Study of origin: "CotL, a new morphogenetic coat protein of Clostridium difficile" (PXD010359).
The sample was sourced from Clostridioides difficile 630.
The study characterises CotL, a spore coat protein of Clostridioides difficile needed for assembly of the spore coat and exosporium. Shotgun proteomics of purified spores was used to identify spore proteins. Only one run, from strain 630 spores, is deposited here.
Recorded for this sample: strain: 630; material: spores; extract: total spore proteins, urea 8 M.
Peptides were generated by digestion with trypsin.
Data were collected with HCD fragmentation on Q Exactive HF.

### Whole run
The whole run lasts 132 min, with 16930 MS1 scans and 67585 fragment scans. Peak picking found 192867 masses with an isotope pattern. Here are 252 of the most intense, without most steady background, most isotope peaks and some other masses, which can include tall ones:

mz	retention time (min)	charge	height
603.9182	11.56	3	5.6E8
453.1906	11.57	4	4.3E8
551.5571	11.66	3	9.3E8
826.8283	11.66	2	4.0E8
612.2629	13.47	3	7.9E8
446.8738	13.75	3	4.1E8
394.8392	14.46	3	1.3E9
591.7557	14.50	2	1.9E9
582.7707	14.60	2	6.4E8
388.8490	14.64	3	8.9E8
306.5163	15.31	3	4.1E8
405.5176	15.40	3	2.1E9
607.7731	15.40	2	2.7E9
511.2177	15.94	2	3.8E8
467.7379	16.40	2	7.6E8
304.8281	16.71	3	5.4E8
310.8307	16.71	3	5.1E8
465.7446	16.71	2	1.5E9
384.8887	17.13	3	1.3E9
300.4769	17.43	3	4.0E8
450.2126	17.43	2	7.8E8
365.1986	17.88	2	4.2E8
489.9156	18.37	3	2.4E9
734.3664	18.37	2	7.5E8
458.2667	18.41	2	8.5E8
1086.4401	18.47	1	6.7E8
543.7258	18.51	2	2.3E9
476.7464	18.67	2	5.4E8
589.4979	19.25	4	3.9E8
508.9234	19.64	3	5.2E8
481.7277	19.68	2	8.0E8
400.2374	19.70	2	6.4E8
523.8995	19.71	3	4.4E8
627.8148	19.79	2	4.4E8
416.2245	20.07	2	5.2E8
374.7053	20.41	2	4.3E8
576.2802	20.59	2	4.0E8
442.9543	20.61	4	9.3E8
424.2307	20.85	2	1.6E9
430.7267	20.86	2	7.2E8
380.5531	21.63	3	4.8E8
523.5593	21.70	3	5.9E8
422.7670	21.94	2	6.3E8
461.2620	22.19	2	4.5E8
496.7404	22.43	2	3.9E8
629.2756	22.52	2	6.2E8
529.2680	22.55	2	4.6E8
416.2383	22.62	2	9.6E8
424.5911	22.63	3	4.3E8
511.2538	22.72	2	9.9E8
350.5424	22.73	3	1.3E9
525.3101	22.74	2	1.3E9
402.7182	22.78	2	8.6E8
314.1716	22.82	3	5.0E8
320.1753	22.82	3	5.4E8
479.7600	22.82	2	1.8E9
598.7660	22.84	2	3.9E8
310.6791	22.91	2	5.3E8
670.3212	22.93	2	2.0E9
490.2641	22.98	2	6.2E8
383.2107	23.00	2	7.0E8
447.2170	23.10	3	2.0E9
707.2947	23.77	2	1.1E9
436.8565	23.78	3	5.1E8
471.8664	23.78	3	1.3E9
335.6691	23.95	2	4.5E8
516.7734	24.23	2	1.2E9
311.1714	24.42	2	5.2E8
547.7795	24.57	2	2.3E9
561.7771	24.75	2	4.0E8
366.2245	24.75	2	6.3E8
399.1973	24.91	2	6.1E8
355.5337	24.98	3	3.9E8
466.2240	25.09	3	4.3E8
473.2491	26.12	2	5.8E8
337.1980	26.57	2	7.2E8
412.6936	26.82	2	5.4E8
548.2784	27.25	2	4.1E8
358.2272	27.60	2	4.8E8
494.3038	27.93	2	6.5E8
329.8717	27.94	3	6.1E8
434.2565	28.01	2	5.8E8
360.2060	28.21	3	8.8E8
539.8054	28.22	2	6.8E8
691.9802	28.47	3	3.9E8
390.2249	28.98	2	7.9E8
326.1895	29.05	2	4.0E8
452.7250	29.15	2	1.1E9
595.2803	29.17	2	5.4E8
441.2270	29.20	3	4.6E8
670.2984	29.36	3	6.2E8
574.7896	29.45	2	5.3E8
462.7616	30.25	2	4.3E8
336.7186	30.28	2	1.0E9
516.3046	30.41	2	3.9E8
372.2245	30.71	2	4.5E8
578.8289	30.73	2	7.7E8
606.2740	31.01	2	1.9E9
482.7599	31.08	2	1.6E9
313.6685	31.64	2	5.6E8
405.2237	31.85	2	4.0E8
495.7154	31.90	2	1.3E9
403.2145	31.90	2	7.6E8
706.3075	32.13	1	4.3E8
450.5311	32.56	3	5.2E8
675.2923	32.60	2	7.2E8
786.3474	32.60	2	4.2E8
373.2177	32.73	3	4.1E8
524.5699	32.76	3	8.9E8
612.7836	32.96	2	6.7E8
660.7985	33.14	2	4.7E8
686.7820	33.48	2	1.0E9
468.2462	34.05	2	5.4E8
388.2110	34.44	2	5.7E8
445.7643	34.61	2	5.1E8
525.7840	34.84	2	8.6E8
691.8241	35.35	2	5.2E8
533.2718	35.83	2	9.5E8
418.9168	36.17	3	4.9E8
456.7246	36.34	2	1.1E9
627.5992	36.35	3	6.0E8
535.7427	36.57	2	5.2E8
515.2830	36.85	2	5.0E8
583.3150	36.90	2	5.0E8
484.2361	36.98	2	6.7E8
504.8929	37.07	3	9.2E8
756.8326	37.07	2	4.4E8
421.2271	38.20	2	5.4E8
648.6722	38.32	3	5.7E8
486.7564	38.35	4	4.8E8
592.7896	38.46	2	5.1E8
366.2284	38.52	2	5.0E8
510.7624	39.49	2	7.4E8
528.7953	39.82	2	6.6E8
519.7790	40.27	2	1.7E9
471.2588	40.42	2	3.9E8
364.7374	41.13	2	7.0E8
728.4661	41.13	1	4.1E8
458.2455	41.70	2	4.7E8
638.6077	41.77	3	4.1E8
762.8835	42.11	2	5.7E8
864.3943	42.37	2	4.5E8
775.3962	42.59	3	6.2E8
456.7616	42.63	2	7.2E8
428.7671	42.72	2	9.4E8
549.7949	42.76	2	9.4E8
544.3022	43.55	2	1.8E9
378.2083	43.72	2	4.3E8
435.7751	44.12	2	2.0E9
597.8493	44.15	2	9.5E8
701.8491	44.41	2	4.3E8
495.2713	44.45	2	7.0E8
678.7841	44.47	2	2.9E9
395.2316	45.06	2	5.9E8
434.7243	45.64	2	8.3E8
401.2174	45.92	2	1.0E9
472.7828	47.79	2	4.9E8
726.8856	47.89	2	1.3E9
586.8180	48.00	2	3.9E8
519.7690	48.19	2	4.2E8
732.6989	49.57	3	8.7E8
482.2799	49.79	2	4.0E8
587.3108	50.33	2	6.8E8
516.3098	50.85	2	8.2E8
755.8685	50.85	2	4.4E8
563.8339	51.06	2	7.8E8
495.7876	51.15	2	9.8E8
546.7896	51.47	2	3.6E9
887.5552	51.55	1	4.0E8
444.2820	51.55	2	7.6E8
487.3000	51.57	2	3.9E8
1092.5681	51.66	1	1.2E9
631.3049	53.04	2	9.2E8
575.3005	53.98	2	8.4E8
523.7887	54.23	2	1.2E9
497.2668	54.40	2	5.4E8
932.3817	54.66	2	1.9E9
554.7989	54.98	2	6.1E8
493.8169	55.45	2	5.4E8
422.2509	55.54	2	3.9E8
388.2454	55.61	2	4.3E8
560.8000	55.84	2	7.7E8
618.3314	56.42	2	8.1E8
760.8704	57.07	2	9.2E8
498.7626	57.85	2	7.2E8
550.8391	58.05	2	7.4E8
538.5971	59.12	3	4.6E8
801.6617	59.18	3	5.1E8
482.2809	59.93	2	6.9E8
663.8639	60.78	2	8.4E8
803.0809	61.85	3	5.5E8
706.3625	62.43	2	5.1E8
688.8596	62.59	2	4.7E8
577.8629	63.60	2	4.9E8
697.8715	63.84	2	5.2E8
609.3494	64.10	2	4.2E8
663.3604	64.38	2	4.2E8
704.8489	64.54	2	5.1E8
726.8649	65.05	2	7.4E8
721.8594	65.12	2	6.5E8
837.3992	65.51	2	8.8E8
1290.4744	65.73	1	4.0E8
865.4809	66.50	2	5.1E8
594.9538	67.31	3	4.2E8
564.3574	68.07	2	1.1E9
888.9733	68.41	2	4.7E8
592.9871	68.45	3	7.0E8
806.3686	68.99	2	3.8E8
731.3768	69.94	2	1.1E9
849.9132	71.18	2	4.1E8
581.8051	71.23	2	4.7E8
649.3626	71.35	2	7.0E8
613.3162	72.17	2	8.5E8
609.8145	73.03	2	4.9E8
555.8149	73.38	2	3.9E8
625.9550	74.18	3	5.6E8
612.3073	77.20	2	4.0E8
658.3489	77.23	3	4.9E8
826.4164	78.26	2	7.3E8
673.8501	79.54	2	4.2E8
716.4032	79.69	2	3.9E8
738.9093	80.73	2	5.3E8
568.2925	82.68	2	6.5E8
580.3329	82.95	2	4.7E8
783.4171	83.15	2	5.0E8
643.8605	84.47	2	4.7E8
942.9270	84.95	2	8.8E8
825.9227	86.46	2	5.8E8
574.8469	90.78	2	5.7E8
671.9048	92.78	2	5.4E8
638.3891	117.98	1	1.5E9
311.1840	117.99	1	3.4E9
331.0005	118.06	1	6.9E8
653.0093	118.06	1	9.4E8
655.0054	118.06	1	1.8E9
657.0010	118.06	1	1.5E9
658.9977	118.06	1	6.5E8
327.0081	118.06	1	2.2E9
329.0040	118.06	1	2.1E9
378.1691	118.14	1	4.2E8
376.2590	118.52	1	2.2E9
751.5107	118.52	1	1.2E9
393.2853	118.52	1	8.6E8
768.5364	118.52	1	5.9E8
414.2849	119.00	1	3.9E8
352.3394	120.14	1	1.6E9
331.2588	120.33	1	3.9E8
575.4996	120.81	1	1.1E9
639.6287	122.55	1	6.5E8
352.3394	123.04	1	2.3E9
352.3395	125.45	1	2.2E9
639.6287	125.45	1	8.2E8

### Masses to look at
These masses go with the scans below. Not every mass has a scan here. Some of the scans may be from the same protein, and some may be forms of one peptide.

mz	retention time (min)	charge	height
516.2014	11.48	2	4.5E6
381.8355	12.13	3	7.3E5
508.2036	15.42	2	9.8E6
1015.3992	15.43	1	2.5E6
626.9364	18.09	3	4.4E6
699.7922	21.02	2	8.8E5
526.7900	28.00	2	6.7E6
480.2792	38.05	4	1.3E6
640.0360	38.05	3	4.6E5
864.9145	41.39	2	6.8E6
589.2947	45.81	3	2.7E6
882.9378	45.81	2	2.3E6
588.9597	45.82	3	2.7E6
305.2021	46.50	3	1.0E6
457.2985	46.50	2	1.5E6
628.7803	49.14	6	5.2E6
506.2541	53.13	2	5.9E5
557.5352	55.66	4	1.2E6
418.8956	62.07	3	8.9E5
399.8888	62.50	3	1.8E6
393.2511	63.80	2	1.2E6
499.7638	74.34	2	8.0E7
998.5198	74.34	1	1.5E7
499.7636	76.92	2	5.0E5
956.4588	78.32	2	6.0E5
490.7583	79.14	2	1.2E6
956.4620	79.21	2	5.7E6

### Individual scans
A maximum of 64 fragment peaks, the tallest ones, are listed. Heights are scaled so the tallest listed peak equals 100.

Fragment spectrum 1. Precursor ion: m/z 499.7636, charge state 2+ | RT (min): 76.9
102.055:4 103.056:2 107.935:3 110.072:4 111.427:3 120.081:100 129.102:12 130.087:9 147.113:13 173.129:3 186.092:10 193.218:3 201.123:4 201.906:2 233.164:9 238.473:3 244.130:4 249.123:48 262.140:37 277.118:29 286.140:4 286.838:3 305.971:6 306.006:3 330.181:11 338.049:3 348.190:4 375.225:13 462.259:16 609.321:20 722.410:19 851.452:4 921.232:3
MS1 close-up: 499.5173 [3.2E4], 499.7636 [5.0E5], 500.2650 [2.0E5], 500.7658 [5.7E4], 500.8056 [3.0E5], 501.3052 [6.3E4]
Matched peaks:
m/z 147.113: y1
m/z 262.140: y2
m/z 375.225: y3
m/z 462.259: y4
m/z 609.321: y5
m/z 722.410: y6
m/z 851.452: y7
m/z 277.118: b2
m/z 129.102: y1-H2O
m/z 130.087: y1-NH3
m/z 244.130: y2-H2O
m/z 249.123: a2
m/z 173.129: int(SI-CO)
m/z 201.123: int(SI)
m/z 330.181: int(IFS-H2O)
m/z 348.190: int(IFS)
m/z 102.055: immonium E
m/z 120.081: immonium F
Shortlist:
1) FEIFSIDK: firm

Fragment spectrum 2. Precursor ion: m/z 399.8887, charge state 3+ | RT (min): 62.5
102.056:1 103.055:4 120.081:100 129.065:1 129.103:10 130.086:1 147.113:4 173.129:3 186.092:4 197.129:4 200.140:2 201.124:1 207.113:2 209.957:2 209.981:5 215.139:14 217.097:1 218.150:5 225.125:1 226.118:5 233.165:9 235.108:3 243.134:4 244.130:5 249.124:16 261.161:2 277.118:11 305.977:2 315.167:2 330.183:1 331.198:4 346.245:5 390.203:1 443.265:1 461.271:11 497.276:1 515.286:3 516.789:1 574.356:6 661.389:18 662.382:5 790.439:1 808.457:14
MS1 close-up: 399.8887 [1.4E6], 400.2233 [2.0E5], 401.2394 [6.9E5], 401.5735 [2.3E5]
Relative to scan 1, the neutral mass is about 199.13 Da heavier. Shared peaks include that scan's b2 and y1. Shifted by that mass: that scan's y2 to 461.271 (y4 here), y3 to 574.356 (y5 here), y4 to 661.389 (y6 here), y5 to 808.457 (y7 here).
Matched peaks:
m/z 147.113: y1
m/z 218.150: y2
m/z 346.245: y3
m/z 461.271: y4
m/z 574.356: y5
m/z 661.389: y6
m/z 331.198: y6++
m/z 808.457: y7
m/z 277.118: b2
m/z 390.203: b3
m/z 129.103: y1-H2O
m/z 130.086: y1-NH3
m/z 200.140: y2-H2O
m/z 201.124: y2-NH3
m/z 443.265: y4-H2O
m/z 790.439: y7-H2O
m/z 516.789: y9-H2O++
m/z 249.124: a2
m/z 207.113: int(FS-CO)
m/z 215.139: int(EI-CO)
m/z 217.097: int(FS-H2O)
m/z 225.125: int(EI-H2O)
m/z 233.165: int(IF-CO)
m/z 235.108: int(FS)
m/z 243.134: int(EI)
m/z 244.130: int(DK)
m/z 261.161: int(IF)
m/z 315.167: int(DKA)
m/z 102.056: immonium E
m/z 120.081: immonium F
Shortlist:
1) FEIFSIDKAK: firm

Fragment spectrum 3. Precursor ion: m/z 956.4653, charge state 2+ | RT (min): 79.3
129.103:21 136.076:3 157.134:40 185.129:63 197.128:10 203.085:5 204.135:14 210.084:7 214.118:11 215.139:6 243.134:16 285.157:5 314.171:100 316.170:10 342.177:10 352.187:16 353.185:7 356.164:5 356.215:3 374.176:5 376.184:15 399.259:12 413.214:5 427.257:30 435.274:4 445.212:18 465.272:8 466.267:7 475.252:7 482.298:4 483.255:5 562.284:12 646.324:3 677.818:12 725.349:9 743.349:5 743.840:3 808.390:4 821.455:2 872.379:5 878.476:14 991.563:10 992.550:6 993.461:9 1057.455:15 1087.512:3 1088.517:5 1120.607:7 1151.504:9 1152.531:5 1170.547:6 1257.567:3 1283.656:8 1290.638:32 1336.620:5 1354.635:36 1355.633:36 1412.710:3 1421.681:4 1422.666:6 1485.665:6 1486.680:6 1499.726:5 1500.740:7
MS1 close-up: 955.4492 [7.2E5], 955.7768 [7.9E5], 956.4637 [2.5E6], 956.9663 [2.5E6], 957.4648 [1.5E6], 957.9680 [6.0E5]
Matched peaks:
m/z 204.135: y2
m/z 376.184: y4
m/z 475.252: y5
m/z 562.284: y6
m/z 725.349: y7
m/z 872.379: y8
m/z 1057.455: y10
m/z 1170.547: y11
m/z 1257.567: y12
m/z 1354.635: y13
m/z 677.818: y13++
m/z 1485.665: y14
m/z 743.349: y14++
m/z 185.129: b2
m/z 314.171: b3
m/z 427.257: b4
m/z 129.103: y1-H2O
m/z 808.390: y8-CH4SO
m/z 993.461: y10-CH4SO
m/z 1152.531: y11-H2O
m/z 1290.638: y13-CH4SO
m/z 1336.620: y13-H2O
m/z 1421.681: y14-CH4SO
m/z 157.134: a2
m/z 399.259: a4
m/z 215.139: int(LE-CO)
m/z 243.134: int(LE)
m/z 356.164: int(EIM-H2O)
m/z 374.176: int(EIM)
m/z 483.255: int(PSLGQ)
m/z 136.076: immonium Y
m/z 1355.633: y13 isotope
m/z 1486.680: y14 isotope
Shortlist:
1) ALEIMPSLGQM(ox)YSVGDGK: firm

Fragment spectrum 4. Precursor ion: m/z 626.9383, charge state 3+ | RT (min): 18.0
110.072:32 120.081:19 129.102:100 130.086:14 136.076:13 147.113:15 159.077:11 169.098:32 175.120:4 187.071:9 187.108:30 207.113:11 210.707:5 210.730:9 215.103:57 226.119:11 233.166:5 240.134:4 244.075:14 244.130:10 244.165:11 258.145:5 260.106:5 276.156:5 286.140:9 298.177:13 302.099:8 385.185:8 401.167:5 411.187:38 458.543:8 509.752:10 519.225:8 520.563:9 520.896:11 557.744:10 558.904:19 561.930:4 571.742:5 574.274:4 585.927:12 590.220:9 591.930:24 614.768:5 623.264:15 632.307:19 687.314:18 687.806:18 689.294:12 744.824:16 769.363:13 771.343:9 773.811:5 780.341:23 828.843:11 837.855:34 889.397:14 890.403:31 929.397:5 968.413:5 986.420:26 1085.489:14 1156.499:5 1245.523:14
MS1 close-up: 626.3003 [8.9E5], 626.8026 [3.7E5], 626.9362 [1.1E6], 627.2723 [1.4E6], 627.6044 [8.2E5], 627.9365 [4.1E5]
Matched peaks: none
Shortlist: no peptide assigned

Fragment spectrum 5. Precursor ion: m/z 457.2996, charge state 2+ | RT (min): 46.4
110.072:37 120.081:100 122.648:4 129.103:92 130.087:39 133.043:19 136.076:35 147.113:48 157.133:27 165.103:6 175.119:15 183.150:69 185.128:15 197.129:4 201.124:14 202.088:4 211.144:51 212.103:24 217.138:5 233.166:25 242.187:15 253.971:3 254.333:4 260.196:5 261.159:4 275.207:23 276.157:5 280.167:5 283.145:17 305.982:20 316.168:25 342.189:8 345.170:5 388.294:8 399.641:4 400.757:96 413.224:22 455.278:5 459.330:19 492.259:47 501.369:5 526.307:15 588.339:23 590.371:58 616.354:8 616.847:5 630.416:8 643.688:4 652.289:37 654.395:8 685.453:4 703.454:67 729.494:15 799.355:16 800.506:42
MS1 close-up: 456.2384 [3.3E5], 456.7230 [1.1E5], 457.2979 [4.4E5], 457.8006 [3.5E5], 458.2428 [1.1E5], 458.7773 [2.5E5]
Matched peaks:
m/z 147.113: y1
m/z 275.207: y2
m/z 388.294: y3
m/z 459.330: y4
m/z 590.371: y5
m/z 703.454: y6
m/z 800.506: y7
m/z 400.757: y7++
m/z 211.144: b2
m/z 526.307: b5
m/z 129.103: y1-H2O
m/z 130.087: y1-NH3
m/z 183.150: a2
m/z 157.133: int(AL-CO)
m/z 185.128: int(AL)
m/z 242.187: int(LK)
m/z 316.168: int(LMA)
m/z 413.224: int(PLMA)
Shortlist:
1) LPLMALKK: firm

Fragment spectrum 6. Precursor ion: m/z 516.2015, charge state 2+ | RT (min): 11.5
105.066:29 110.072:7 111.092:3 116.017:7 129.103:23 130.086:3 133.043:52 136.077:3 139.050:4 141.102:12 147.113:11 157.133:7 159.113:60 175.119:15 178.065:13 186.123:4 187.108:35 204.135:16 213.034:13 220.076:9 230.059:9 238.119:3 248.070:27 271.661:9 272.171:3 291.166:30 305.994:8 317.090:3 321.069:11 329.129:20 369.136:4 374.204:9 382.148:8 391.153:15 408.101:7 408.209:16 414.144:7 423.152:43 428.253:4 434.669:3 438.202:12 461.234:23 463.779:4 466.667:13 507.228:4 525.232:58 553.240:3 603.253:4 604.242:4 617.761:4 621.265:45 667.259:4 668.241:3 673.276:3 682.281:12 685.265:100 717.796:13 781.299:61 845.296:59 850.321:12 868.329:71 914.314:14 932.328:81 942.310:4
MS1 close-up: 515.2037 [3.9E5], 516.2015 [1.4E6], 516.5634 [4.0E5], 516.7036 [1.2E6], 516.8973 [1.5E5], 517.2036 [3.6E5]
Matched peaks:
m/z 147.113: y1
m/z 204.135: y2
m/z 291.166: y3
m/z 438.202: y4
m/z 525.232: y5
m/z 685.265: y6
m/z 845.296: y7
m/z 423.152: y7++
m/z 932.328: y8
m/z 466.667: y8++
m/z 187.108: b2
m/z 129.103: y1-H2O
m/z 130.086: y1-NH3
m/z 186.123: y2-H2O
m/z 374.204: y4-CH4SO
m/z 461.234: y5-CH4SO
m/z 507.228: y5-H2O
m/z 621.265: y6-CH4SO
m/z 667.259: y6-H2O
m/z 668.241: y6-NH3
m/z 781.299: y7-CH4SO
m/z 391.153: y7-CH4SO++
m/z 414.144: y7-H2O++
m/z 868.329: y8-CH4SO
m/z 914.314: y8-H2O
m/z 434.669: y8-CH4SO++
m/z 329.129: b3-H2O
m/z 159.113: a2
m/z 220.076: int(SC(cam)-CO)
m/z 230.059: int(SC(cam)-H2O)
m/z 248.070: int(SC(cam))
m/z 321.069: int(C(cam)C(cam))
m/z 408.101: int(SC(cam)C(cam))
m/z 133.043: immonium C(cam)
Shortlist:
1) VSC(cam)C(cam)SM(ox)SGK: firm

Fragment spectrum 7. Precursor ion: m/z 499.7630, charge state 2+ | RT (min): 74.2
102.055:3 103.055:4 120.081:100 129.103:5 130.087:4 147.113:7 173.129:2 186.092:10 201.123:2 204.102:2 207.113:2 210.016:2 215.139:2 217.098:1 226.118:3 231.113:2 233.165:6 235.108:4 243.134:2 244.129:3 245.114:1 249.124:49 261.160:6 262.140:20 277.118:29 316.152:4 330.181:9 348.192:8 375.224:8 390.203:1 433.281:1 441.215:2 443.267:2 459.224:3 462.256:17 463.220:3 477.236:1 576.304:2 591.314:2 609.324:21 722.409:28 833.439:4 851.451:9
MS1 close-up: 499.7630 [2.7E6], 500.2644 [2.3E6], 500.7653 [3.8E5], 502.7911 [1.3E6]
The same precursor as scan 1, but 3 min earlier. Shared peaks include that scan's b2, y1, y2, y3, y4, y5, y6 and y7.
Matched peaks:
m/z 147.113: y1
m/z 262.140: y2
m/z 375.224: y3
m/z 462.256: y4
m/z 609.324: y5
m/z 722.409: y6
m/z 851.451: y7
m/z 277.118: b2
m/z 390.203: b3
m/z 129.103: y1-H2O
m/z 130.087: y1-NH3
m/z 244.129: y2-H2O
m/z 245.114: y2-NH3
m/z 591.314: y5-H2O
m/z 833.439: y7-H2O
m/z 249.124: a2
m/z 173.129: int(SI-CO)
m/z 201.123: int(SI)
m/z 207.113: int(FS-CO)
m/z 215.139: int(EI-CO)
m/z 217.098: int(FS-H2O)
m/z 233.165: int(IF-CO)
m/z 235.108: int(FS)
m/z 243.134: int(EI)
m/z 261.160: int(IF)
m/z 316.152: int(SID)
m/z 330.181: int(IFS-H2O)
m/z 348.192: int(IFS)
m/z 463.220: int(FSID)
m/z 477.236: int(EIFS)
m/z 102.055: immonium E
m/z 120.081: immonium F
Shortlist:
1) FEIFSIDK: firm

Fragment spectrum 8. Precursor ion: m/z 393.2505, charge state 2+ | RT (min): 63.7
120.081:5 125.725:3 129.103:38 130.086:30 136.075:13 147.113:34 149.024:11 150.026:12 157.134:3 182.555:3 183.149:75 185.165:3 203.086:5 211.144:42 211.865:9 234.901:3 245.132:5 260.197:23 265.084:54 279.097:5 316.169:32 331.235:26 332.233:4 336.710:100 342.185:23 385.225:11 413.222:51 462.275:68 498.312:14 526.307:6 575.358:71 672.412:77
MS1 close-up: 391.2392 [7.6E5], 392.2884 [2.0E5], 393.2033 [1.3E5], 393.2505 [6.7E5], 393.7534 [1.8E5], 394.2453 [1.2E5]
Against scan 5, this peptide measures about 128.10 Da lighter. Recurring here: that scan's b2, b5 and y1. Moved by the same mass: that scan's y3 to 260.197 (y2 here), y4 to 331.235 (y3 here), y5 to 462.275 (y4 here), y6 to 575.358 (y5 here), y7 to 672.412 (y6 here).
Matched peaks:
m/z 147.113: y1
m/z 260.197: y2
m/z 331.235: y3
m/z 462.275: y4
m/z 575.358: y5
m/z 672.412: y6
m/z 336.710: y6++
m/z 211.144: b2
m/z 526.307: b5
m/z 129.103: y1-H2O
m/z 130.086: y1-NH3
m/z 183.149: a2
m/z 498.312: a5
m/z 203.086: int(MA)
m/z 245.132: int(LM)
m/z 316.169: int(LMA)
m/z 342.185: int(PLM)
m/z 413.222: int(PLMA)
Shortlist:
1) LPLMALK: firm

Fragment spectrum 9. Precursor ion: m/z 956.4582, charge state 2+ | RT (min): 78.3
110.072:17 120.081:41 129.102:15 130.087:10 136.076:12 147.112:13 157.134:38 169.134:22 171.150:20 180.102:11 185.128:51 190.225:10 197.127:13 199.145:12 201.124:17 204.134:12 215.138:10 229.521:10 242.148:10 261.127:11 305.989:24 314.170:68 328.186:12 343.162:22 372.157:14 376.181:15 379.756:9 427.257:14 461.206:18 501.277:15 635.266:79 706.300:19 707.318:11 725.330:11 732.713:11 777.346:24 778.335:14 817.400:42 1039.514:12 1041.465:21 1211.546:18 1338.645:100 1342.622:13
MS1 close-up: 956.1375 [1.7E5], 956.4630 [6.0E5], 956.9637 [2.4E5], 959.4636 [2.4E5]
Same precursor as scan 3. A modification may sit on another residue here, which would move the fragments between the two sites. Shared peaks include scan 3's b2, b3, b4, y2 and y4.
Matched peaks:
m/z 147.112: y1
m/z 204.134: y2
m/z 376.181: y4
m/z 1041.465: y10
m/z 1338.645: y13
m/z 185.128: b2
m/z 314.170: b3
m/z 427.257: b4
m/z 129.102: y1-H2O
m/z 130.087: y1-NH3
m/z 1039.514: b10-NH3
m/z 157.134: a2
m/z 136.076: immonium Y
Shortlist:
1) ALEIM(ox)PSLGQMYSVGDGK: good

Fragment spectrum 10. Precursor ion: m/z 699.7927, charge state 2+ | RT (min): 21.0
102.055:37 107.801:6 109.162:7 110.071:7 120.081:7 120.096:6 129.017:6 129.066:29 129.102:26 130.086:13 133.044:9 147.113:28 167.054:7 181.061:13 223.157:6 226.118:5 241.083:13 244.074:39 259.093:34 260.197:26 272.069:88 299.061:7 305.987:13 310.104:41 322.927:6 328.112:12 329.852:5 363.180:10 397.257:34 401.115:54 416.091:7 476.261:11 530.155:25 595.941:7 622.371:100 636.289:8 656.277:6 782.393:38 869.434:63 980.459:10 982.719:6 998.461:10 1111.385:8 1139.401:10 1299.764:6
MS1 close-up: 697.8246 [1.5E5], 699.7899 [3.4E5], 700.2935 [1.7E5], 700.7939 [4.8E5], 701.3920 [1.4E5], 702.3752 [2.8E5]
Matched peaks:
m/z 147.113: y1
m/z 260.197: y2
m/z 397.257: y3
m/z 622.371: y5
m/z 782.393: y6
m/z 869.434: y7
m/z 998.461: y8
m/z 272.069: b2
m/z 401.115: b3
m/z 530.155: b4
m/z 1139.401: b9
m/z 129.102: y1-H2O
m/z 130.086: y1-NH3
m/z 980.459: y8-H2O
m/z 244.074: a2
m/z 226.118: int(PQ)
m/z 241.083: int(EE-H2O)
m/z 259.093: int(EE)
m/z 363.180: int(PQH)
m/z 476.261: int(PQHI)
m/z 102.055: immonium E
m/z 110.071: immonium H
m/z 133.044: immonium C(cam)
Shortlist:
1) (pyro)-QC(cam)EESC(cam)PQHIK: firm

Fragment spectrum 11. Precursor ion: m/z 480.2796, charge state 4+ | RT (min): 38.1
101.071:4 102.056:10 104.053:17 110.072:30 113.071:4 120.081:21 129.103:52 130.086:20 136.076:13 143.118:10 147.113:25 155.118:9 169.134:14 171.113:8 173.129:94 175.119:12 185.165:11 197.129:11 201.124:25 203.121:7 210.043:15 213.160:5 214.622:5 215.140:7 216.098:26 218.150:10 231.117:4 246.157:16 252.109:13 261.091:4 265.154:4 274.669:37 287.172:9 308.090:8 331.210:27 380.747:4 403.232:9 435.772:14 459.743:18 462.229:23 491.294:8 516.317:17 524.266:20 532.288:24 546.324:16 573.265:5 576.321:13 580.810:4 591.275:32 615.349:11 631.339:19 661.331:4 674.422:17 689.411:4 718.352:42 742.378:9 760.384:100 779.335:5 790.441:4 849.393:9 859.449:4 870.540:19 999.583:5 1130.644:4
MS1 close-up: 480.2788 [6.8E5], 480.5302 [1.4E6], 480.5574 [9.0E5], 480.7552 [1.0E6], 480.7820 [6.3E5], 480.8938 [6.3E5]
Matched peaks:
m/z 147.113: y1
m/z 218.150: y2
m/z 546.324: y6
m/z 674.422: y7
m/z 870.540: y9
m/z 435.772: y9++
m/z 999.583: y10
m/z 615.349: y12++
m/z 252.109: b2
m/z 576.321: b5
m/z 689.411: b6
m/z 129.103: y1-H2O
m/z 130.086: y1-NH3
m/z 201.124: y2-NH3
m/z 265.154: y6-NH3++
m/z 491.294: y10-H2O++
m/z 216.098: int(GGT)
m/z 102.056: immonium E
m/z 104.053: immonium M
m/z 110.072: immonium H
Shortlist:
1) HNKPVIVMEPVKGGTLAK: firm
Apparently also in the isolation window: TVEDLVER/2 at m/z 480.75, with y1 175.119, y3 403.232, y4 516.317, y5 631.339, y6 760.384, y7 859.449

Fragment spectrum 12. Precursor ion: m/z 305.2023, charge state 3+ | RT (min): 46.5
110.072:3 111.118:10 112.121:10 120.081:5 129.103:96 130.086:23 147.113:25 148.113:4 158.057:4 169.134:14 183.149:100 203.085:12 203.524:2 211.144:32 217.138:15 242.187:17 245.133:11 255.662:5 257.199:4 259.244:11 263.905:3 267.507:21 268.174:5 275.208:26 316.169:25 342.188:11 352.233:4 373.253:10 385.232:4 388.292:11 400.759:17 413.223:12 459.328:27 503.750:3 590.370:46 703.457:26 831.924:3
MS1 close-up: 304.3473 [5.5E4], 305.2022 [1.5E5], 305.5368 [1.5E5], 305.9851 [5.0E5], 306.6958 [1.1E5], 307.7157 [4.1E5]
Same neutral mass as scan 5, at another charge and at about the same time. Shared peaks include that scan's b2, y1, y2, y3, y4, y5, y6 and y7++.
Matched peaks:
m/z 147.113: y1
m/z 275.208: y2
m/z 388.292: y3
m/z 459.328: y4
m/z 590.370: y5
m/z 703.457: y6
m/z 352.233: y6++
m/z 400.759: y7++
m/z 267.507: y7+++
m/z 211.144: b2
m/z 129.103: y1-H2O
m/z 130.086: y1-NH3
m/z 257.199: y2-H2O
m/z 183.149: a2
m/z 203.085: int(MA)
m/z 217.138: int(LM-CO)
m/z 242.187: int(LK)
m/z 245.133: int(LM)
m/z 316.169: int(LMA)
m/z 342.188: int(PLM)
m/z 413.223: int(PLMA)
Shortlist:
1) LPLMALKK: firm

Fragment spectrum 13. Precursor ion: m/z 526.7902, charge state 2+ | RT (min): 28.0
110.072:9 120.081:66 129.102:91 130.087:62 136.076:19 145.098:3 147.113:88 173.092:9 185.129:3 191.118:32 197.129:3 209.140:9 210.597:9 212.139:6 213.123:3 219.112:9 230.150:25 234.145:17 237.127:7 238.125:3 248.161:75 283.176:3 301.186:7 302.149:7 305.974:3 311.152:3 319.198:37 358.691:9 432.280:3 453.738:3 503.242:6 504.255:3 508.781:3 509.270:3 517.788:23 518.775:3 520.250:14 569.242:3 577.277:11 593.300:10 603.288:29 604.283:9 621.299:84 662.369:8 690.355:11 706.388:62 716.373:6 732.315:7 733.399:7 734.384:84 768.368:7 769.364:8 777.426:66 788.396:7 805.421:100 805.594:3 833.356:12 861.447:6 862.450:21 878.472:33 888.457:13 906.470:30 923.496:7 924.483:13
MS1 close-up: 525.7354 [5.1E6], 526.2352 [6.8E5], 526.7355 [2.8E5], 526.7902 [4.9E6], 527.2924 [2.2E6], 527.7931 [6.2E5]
Matched peaks:
m/z 147.113: y1
m/z 248.161: y2
m/z 319.198: y3
m/z 432.280: y4
m/z 520.250: b4
m/z 621.299: b5
m/z 311.152: b5++
m/z 734.384: b6
m/z 805.421: b7
m/z 906.470: b8
m/z 453.738: b8++
m/z 129.102: y1-H2O
m/z 130.087: y1-NH3
m/z 230.150: y2-H2O
m/z 301.186: y3-H2O
m/z 603.288: b5-H2O
m/z 302.149: b5-H2O++
m/z 716.373: b6-H2O
m/z 358.691: b6-H2O++
m/z 788.396: b7-NH3
m/z 888.457: b8-H2O
m/z 593.300: a5
m/z 706.388: a6
m/z 777.426: a7
m/z 878.472: a8
m/z 517.788: precursor-H2O++
m/z 145.098: int(AT-CO)
m/z 173.092: int(AT)
m/z 185.129: int(IA)
m/z 120.081: immonium F
Shortlist:
1) RESFTIATK: firm

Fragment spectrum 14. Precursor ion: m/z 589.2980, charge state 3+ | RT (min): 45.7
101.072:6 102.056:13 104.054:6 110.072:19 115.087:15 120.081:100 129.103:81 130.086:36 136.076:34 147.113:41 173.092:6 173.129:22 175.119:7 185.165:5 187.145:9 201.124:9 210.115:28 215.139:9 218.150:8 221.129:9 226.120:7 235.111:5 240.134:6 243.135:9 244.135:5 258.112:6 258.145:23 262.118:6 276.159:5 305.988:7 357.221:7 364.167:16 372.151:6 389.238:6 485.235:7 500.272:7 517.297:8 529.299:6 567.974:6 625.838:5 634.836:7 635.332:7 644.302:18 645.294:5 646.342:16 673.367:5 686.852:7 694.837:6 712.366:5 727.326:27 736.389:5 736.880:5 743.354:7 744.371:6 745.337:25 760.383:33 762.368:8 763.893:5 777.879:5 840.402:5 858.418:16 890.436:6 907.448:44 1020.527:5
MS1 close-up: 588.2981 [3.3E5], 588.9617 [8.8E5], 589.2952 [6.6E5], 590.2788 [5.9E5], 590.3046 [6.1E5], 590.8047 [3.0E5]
Matched peaks:
m/z 147.113: y1
m/z 276.159: y2
m/z 389.238: y3
m/z 517.297: y4
m/z 646.342: y5
m/z 760.383: y6
m/z 907.448: y7
m/z 1020.527: y8
m/z 258.145: b2
m/z 745.337: b6
m/z 858.418: b7
m/z 129.103: y1-H2O
m/z 130.086: y1-NH3
m/z 500.272: y4-NH3
m/z 743.354: y6-NH3
m/z 890.436: y7-NH3
m/z 240.134: b2-H2O
m/z 727.326: b6-H2O
m/z 364.167: b6-H2O++
m/z 840.402: b7-H2O
m/z 187.145: int(TI-CO)
m/z 215.139: int(TI)
m/z 243.135: int(LE)
m/z 262.118: int(FN)
m/z 372.151: int(NEQ)
m/z 485.235: int(NEQL)
m/z 101.072: immonium Q
m/z 102.056: immonium E
m/z 120.081: immonium F
Shortlist:
1) KEEQETIFNEQLEK picked at isotope +1: good

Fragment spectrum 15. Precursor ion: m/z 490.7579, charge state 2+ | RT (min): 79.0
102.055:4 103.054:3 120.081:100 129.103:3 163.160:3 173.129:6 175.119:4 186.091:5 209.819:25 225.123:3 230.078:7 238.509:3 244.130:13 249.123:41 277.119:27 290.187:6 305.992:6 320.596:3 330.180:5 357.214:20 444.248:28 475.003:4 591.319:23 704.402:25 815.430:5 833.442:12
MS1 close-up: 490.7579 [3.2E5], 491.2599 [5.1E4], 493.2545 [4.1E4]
Compared with scan 7, this peptide measures about 18.01 Da lighter. Recurring here: scan 7's b2. Shifted by that mass: scan 7's y2 to 244.130, y3 to 357.214, y4 to 444.248, y5 to 591.319, y6 to 704.402.
Matched peaks:
m/z 244.130: y2
m/z 357.214: y3
m/z 444.248: y4
m/z 591.319: y5
m/z 704.402: y6
m/z 833.442: y7
m/z 277.119: b2
m/z 129.103: y1-H2O
m/z 815.430: y7-H2O
m/z 249.123: a2
m/z 102.055: immonium E
m/z 120.081: immonium F
Shortlist:
1) FEIFSID(-h2o)K: good

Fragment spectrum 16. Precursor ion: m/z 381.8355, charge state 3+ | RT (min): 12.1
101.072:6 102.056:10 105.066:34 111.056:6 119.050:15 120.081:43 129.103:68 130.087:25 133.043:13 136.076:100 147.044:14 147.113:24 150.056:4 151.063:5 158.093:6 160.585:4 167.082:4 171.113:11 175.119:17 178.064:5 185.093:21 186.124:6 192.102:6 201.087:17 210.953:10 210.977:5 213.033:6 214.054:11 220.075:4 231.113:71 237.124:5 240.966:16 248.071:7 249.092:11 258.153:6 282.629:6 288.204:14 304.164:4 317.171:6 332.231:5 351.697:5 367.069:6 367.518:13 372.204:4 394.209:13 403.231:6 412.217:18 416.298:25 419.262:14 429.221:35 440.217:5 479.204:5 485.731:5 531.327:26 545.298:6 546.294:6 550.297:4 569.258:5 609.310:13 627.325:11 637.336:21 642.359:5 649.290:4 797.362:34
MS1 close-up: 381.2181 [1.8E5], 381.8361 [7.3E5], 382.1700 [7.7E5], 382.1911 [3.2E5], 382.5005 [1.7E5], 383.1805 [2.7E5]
Relative to scan 6, the neutral mass is about 112.10 Da heavier. Recurring here: that scan's y1. Shifted by that mass, divided by the ion's charge: that scan's y4 to 550.297 (y5 here), y5 to 637.336 (y6 here), y6 to 797.362 (y7 here), y7++ to 479.204 (y8++ here).
Matched peaks:
m/z 147.113: y1
m/z 332.231: y3
m/z 419.262: y4
m/z 550.297: y5
m/z 637.336: y6
m/z 797.362: y7
m/z 479.204: y8++
m/z 129.103: y1-H2O
m/z 130.087: y1-NH3
m/z 133.043: immonium C(cam)
Shortlist:
1) VSC(cam)C(cam)SMSGKK: good

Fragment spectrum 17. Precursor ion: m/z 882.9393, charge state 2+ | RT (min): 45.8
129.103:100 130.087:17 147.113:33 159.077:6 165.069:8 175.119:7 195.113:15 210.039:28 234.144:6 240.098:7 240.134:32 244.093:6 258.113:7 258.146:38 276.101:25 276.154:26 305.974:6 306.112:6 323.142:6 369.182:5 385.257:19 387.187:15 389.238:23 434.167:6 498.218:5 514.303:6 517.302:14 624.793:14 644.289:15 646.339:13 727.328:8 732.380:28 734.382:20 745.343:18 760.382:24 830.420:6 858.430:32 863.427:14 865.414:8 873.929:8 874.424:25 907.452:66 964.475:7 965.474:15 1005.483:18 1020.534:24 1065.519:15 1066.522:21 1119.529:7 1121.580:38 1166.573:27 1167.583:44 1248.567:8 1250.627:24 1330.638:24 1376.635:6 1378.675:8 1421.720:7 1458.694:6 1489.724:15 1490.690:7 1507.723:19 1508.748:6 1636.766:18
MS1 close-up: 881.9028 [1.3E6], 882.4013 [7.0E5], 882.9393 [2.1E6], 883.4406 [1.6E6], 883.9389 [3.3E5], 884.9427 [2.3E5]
Matched peaks:
m/z 147.113: y1
m/z 276.154: y2
m/z 389.238: y3
m/z 517.302: y4
m/z 646.339: y5
m/z 760.382: y6
m/z 907.452: y7
m/z 1020.534: y8
m/z 1121.580: y9
m/z 1250.627: y10
m/z 1378.675: y11
m/z 1507.723: y12
m/z 1636.766: y13
m/z 258.146: b2
m/z 387.187: b3
m/z 644.289: b5
m/z 745.343: b6
m/z 858.430: b7
m/z 1005.483: b8
m/z 1119.529: b9
m/z 1248.567: b10
m/z 624.793: b10++
m/z 1376.635: b11
m/z 1489.724: b12
m/z 129.103: y1-H2O
m/z 130.087: y1-NH3
m/z 1490.690: y12-NH3
m/z 240.134: b2-H2O
m/z 369.182: b3-H2O
m/z 498.218: b4-NH3
m/z 727.328: b6-H2O
m/z 830.420: a7
m/z 873.929: precursor-H2O++
m/z 874.424: precursor-NH3++
m/z 244.093: int(NE)
Shortlist:
1) KEEQETIFNEQLEK: firm
Apparently also in the isolation window: SAM(ox)QYTTTEGYEPLR/2 at m/z 881.90, with b2 159.077, y1 175.119, b3 306.112, y3 385.257, b4 434.167, y6 734.382, y7 863.427, y8 964.475, y9 1065.519, y10 1166.573

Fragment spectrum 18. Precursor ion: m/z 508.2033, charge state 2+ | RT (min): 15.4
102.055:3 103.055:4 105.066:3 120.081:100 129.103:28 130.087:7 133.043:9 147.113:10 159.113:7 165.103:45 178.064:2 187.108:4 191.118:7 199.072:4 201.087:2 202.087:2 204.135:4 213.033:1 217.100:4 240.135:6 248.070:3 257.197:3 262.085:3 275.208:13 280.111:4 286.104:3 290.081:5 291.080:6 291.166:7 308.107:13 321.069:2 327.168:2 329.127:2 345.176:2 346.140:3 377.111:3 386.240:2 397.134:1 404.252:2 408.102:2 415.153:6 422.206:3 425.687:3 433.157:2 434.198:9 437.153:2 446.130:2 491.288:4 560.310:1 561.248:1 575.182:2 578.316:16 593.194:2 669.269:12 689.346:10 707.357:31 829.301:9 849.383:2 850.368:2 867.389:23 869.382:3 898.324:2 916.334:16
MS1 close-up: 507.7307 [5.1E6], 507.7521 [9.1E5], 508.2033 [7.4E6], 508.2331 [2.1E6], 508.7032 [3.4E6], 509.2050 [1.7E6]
Relative to scan 6, this peptide measures about 16.00 Da lighter. The peaks in common include that scan's b2, y1, y2 and y3. Moved by the same mass, divided by the ion's charge: that scan's y4 to 422.206, y6 to 669.269, y7 to 829.301, y7++ to 415.153, y8 to 916.334.
Matched peaks:
m/z 147.113: y1
m/z 204.135: y2
m/z 291.166: y3
m/z 422.206: y4
m/z 669.269: y6
m/z 829.301: y7
m/z 415.153: y7++
m/z 916.334: y8
m/z 187.108: b2
m/z 129.103: y1-H2O
m/z 130.087: y1-NH3
m/z 898.324: y8-H2O
m/z 329.127: b3-H2O
m/z 159.113: a2
m/z 133.043: immonium C(cam)
Shortlist:
1) VSC(cam)C(cam)SMSGK: firm

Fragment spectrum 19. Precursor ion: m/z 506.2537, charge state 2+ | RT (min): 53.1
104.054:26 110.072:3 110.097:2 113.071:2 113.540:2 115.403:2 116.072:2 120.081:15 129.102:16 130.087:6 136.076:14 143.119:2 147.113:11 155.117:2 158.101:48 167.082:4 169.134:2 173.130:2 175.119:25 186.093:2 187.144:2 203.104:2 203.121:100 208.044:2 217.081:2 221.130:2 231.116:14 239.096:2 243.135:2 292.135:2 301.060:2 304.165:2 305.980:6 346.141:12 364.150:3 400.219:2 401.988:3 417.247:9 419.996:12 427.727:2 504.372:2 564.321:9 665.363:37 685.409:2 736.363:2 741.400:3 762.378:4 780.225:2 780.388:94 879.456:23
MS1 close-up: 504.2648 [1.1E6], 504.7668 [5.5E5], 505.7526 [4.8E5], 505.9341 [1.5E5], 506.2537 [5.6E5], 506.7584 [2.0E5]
Matched peaks:
m/z 175.119: y1
m/z 304.165: y2
m/z 417.247: y3
m/z 564.321: y4
m/z 665.363: y5
m/z 780.388: y6
m/z 879.456: y7
m/z 231.116: b2
m/z 346.141: b3
m/z 400.219: y3-NH3
m/z 762.378: y6-H2O
m/z 203.121: a2
m/z 217.081: int(DT)
m/z 243.135: int(LE)
m/z 364.150: int(DTF)
m/z 104.054: immonium M
m/z 120.081: immonium F
Shortlist:
1) MVDTFLER picked at isotope +1: firm

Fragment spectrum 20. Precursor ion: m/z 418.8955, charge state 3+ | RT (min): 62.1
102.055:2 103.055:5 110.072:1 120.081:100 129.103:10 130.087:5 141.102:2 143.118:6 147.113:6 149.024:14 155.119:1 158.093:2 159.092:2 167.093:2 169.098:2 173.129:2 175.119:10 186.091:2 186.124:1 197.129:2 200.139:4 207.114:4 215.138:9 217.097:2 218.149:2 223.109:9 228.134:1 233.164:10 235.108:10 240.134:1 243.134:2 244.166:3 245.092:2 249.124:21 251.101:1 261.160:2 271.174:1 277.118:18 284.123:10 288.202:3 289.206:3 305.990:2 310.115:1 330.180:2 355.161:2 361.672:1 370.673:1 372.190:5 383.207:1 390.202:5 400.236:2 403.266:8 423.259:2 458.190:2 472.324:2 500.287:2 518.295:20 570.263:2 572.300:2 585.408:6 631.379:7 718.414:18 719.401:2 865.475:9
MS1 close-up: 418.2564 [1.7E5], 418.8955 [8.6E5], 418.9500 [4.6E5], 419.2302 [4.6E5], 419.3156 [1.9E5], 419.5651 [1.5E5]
Relative to scan 2, this peptide measures about 57.02 Da heavier. Shared peaks include scan 2's b2, b3, y1 and y2. Moved by the same mass: scan 2's y3 to 403.266, y4 to 518.295, y5 to 631.379, y6 to 718.414, y7 to 865.475.
Matched peaks:
m/z 147.113: y1
m/z 218.149: y2
m/z 403.266: y3
m/z 518.295: y4
m/z 631.379: y5
m/z 718.414: y6
m/z 865.475: y7
m/z 277.118: b2
m/z 390.202: b3
m/z 129.103: y1-H2O
m/z 130.087: y1-NH3
m/z 200.139: y2-H2O
m/z 500.287: y4-H2O
m/z 372.190: b3-H2O
m/z 249.124: a2
m/z 207.114: int(FS-CO)
m/z 215.138: int(EI-CO)
m/z 217.097: int(FS-H2O)
m/z 233.164: int(IF-CO)
m/z 235.108: int(FS)
m/z 243.134: int(EI)
m/z 261.160: int(IF)
m/z 102.055: immonium E
m/z 120.081: immonium F
Shortlist:
1) FEIFSIDK(cam)AK: fair

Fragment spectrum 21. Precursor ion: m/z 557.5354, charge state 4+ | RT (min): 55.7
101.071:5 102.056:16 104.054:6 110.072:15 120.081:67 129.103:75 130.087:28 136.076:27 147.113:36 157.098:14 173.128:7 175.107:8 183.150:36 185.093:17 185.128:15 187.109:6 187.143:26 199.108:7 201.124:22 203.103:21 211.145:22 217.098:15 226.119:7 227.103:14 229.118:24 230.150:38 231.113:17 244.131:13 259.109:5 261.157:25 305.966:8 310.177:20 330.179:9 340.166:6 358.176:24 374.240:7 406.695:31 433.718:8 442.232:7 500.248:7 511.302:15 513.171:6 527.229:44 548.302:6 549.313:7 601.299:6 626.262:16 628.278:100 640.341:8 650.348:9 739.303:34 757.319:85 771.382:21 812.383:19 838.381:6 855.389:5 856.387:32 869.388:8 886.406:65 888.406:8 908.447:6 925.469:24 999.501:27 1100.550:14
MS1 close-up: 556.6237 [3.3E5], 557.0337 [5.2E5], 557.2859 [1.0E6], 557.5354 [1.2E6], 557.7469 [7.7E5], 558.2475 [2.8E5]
Matched peaks:
m/z 147.113: y1
m/z 261.157: y2
m/z 374.240: y3
m/z 511.302: y4
m/z 640.341: y5
m/z 771.382: y6
m/z 886.406: y7
m/z 999.501: y8
m/z 500.248: y8++
m/z 1100.550: y9
m/z 601.299: y10++
m/z 211.145: b2
m/z 925.469: b8
m/z 129.103: y1-H2O
m/z 130.087: y1-NH3
m/z 244.131: y2-NH3
m/z 869.388: y7-NH3
m/z 908.447: b8-NH3
m/z 183.150: a2
m/z 102.056: immonium E
m/z 104.054: immonium M
m/z 110.072: immonium H
Shortlist:
1) LPIKDENDVTTIDMEHLNK picked at isotope +2: firm

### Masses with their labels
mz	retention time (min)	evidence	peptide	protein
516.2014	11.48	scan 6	VSC(cam)C(cam)SM(ox)SGK	Pyridoxamine 5'-phosphate oxidase family protein (Q18D22)
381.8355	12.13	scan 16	VSC(cam)C(cam)SMSGKK	Pyridoxamine 5'-phosphate oxidase family protein (Q18D22)
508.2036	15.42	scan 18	VSC(cam)C(cam)SMSGK	Pyridoxamine 5'-phosphate oxidase family protein (Q18D22)
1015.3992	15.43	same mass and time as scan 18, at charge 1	VSC(cam)C(cam)SMSGK	Pyridoxamine 5'-phosphate oxidase family protein (Q18D22)
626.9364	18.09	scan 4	unlabelled	-
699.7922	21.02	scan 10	(pyro)-QC(cam)EESC(cam)PQHIK	Oxidoreductase (Q181V5)
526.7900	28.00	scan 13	RESFTIATK	Oxidoreductase (Q181V5)
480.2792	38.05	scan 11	HNKPVIVMEPVKGGTLAK	Oxidoreductase (Q181V5)
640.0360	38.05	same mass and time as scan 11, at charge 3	HNKPVIVMEPVKGGTLAK	Oxidoreductase (Q181V5)
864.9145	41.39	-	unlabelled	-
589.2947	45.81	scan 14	KEEQETIFNEQLEK picked at isotope +1	Oxidoreductase (Q181V5)
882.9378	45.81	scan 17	KEEQETIFNEQLEK	Oxidoreductase (Q181V5)
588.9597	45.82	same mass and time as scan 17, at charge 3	KEEQETIFNEQLEK	Oxidoreductase (Q181V5)
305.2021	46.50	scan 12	LPLMALKK	Oxidoreductase (Q181V5)
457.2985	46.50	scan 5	LPLMALKK	Oxidoreductase (Q181V5)
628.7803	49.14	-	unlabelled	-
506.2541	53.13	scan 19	MVDTFLER picked at isotope +1	Oxidoreductase (Q181V5)
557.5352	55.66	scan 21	LPIKDENDVTTIDMEHLNK picked at isotope +2	Oxidoreductase (Q181V5)
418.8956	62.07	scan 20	FEIFSIDK(cam)AK (uncertain)	Pyridoxamine 5'-phosphate oxidase family protein (Q18D22), if the peptide is right
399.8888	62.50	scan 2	FEIFSIDKAK	Pyridoxamine 5'-phosphate oxidase family protein (Q18D22)
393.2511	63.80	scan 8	LPLMALK	Oxidoreductase (Q181V5)
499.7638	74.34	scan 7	FEIFSIDK	Pyridoxamine 5'-phosphate oxidase family protein (Q18D22)
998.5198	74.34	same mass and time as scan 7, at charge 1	FEIFSIDK	Pyridoxamine 5'-phosphate oxidase family protein (Q18D22)
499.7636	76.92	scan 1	FEIFSIDK	Pyridoxamine 5'-phosphate oxidase family protein (Q18D22)
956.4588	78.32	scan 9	ALEIM(ox)PSLGQMYSVGDGK	Pyridoxamine 5'-phosphate oxidase family protein (Q18D22)
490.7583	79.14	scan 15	FEIFSID(-h2o)K	Pyridoxamine 5'-phosphate oxidase family protein (Q18D22)
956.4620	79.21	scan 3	ALEIMPSLGQM(ox)YSVGDGK	Pyridoxamine 5'-phosphate oxidase family protein (Q18D22)

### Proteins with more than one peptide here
- Scans 1, 2, 3, 6, 7, 9, 15, 16 and 18: 5 peptides of Pyridoxamine 5'-phosphate oxidase family protein (CD630_02790, Q18D22). These scans cover residues 89-126 of its 131 residues. Scan 20 may belong here too.
- Scans 5, 8, 10, 11, 12, 13, 14, 17, 19 and 21: 8 peptides of Oxidoreductase (CD630_31910, Q181V5). These scans cover residues 13-39, 69-99, 192-209 and 349-359 of its 373 residues.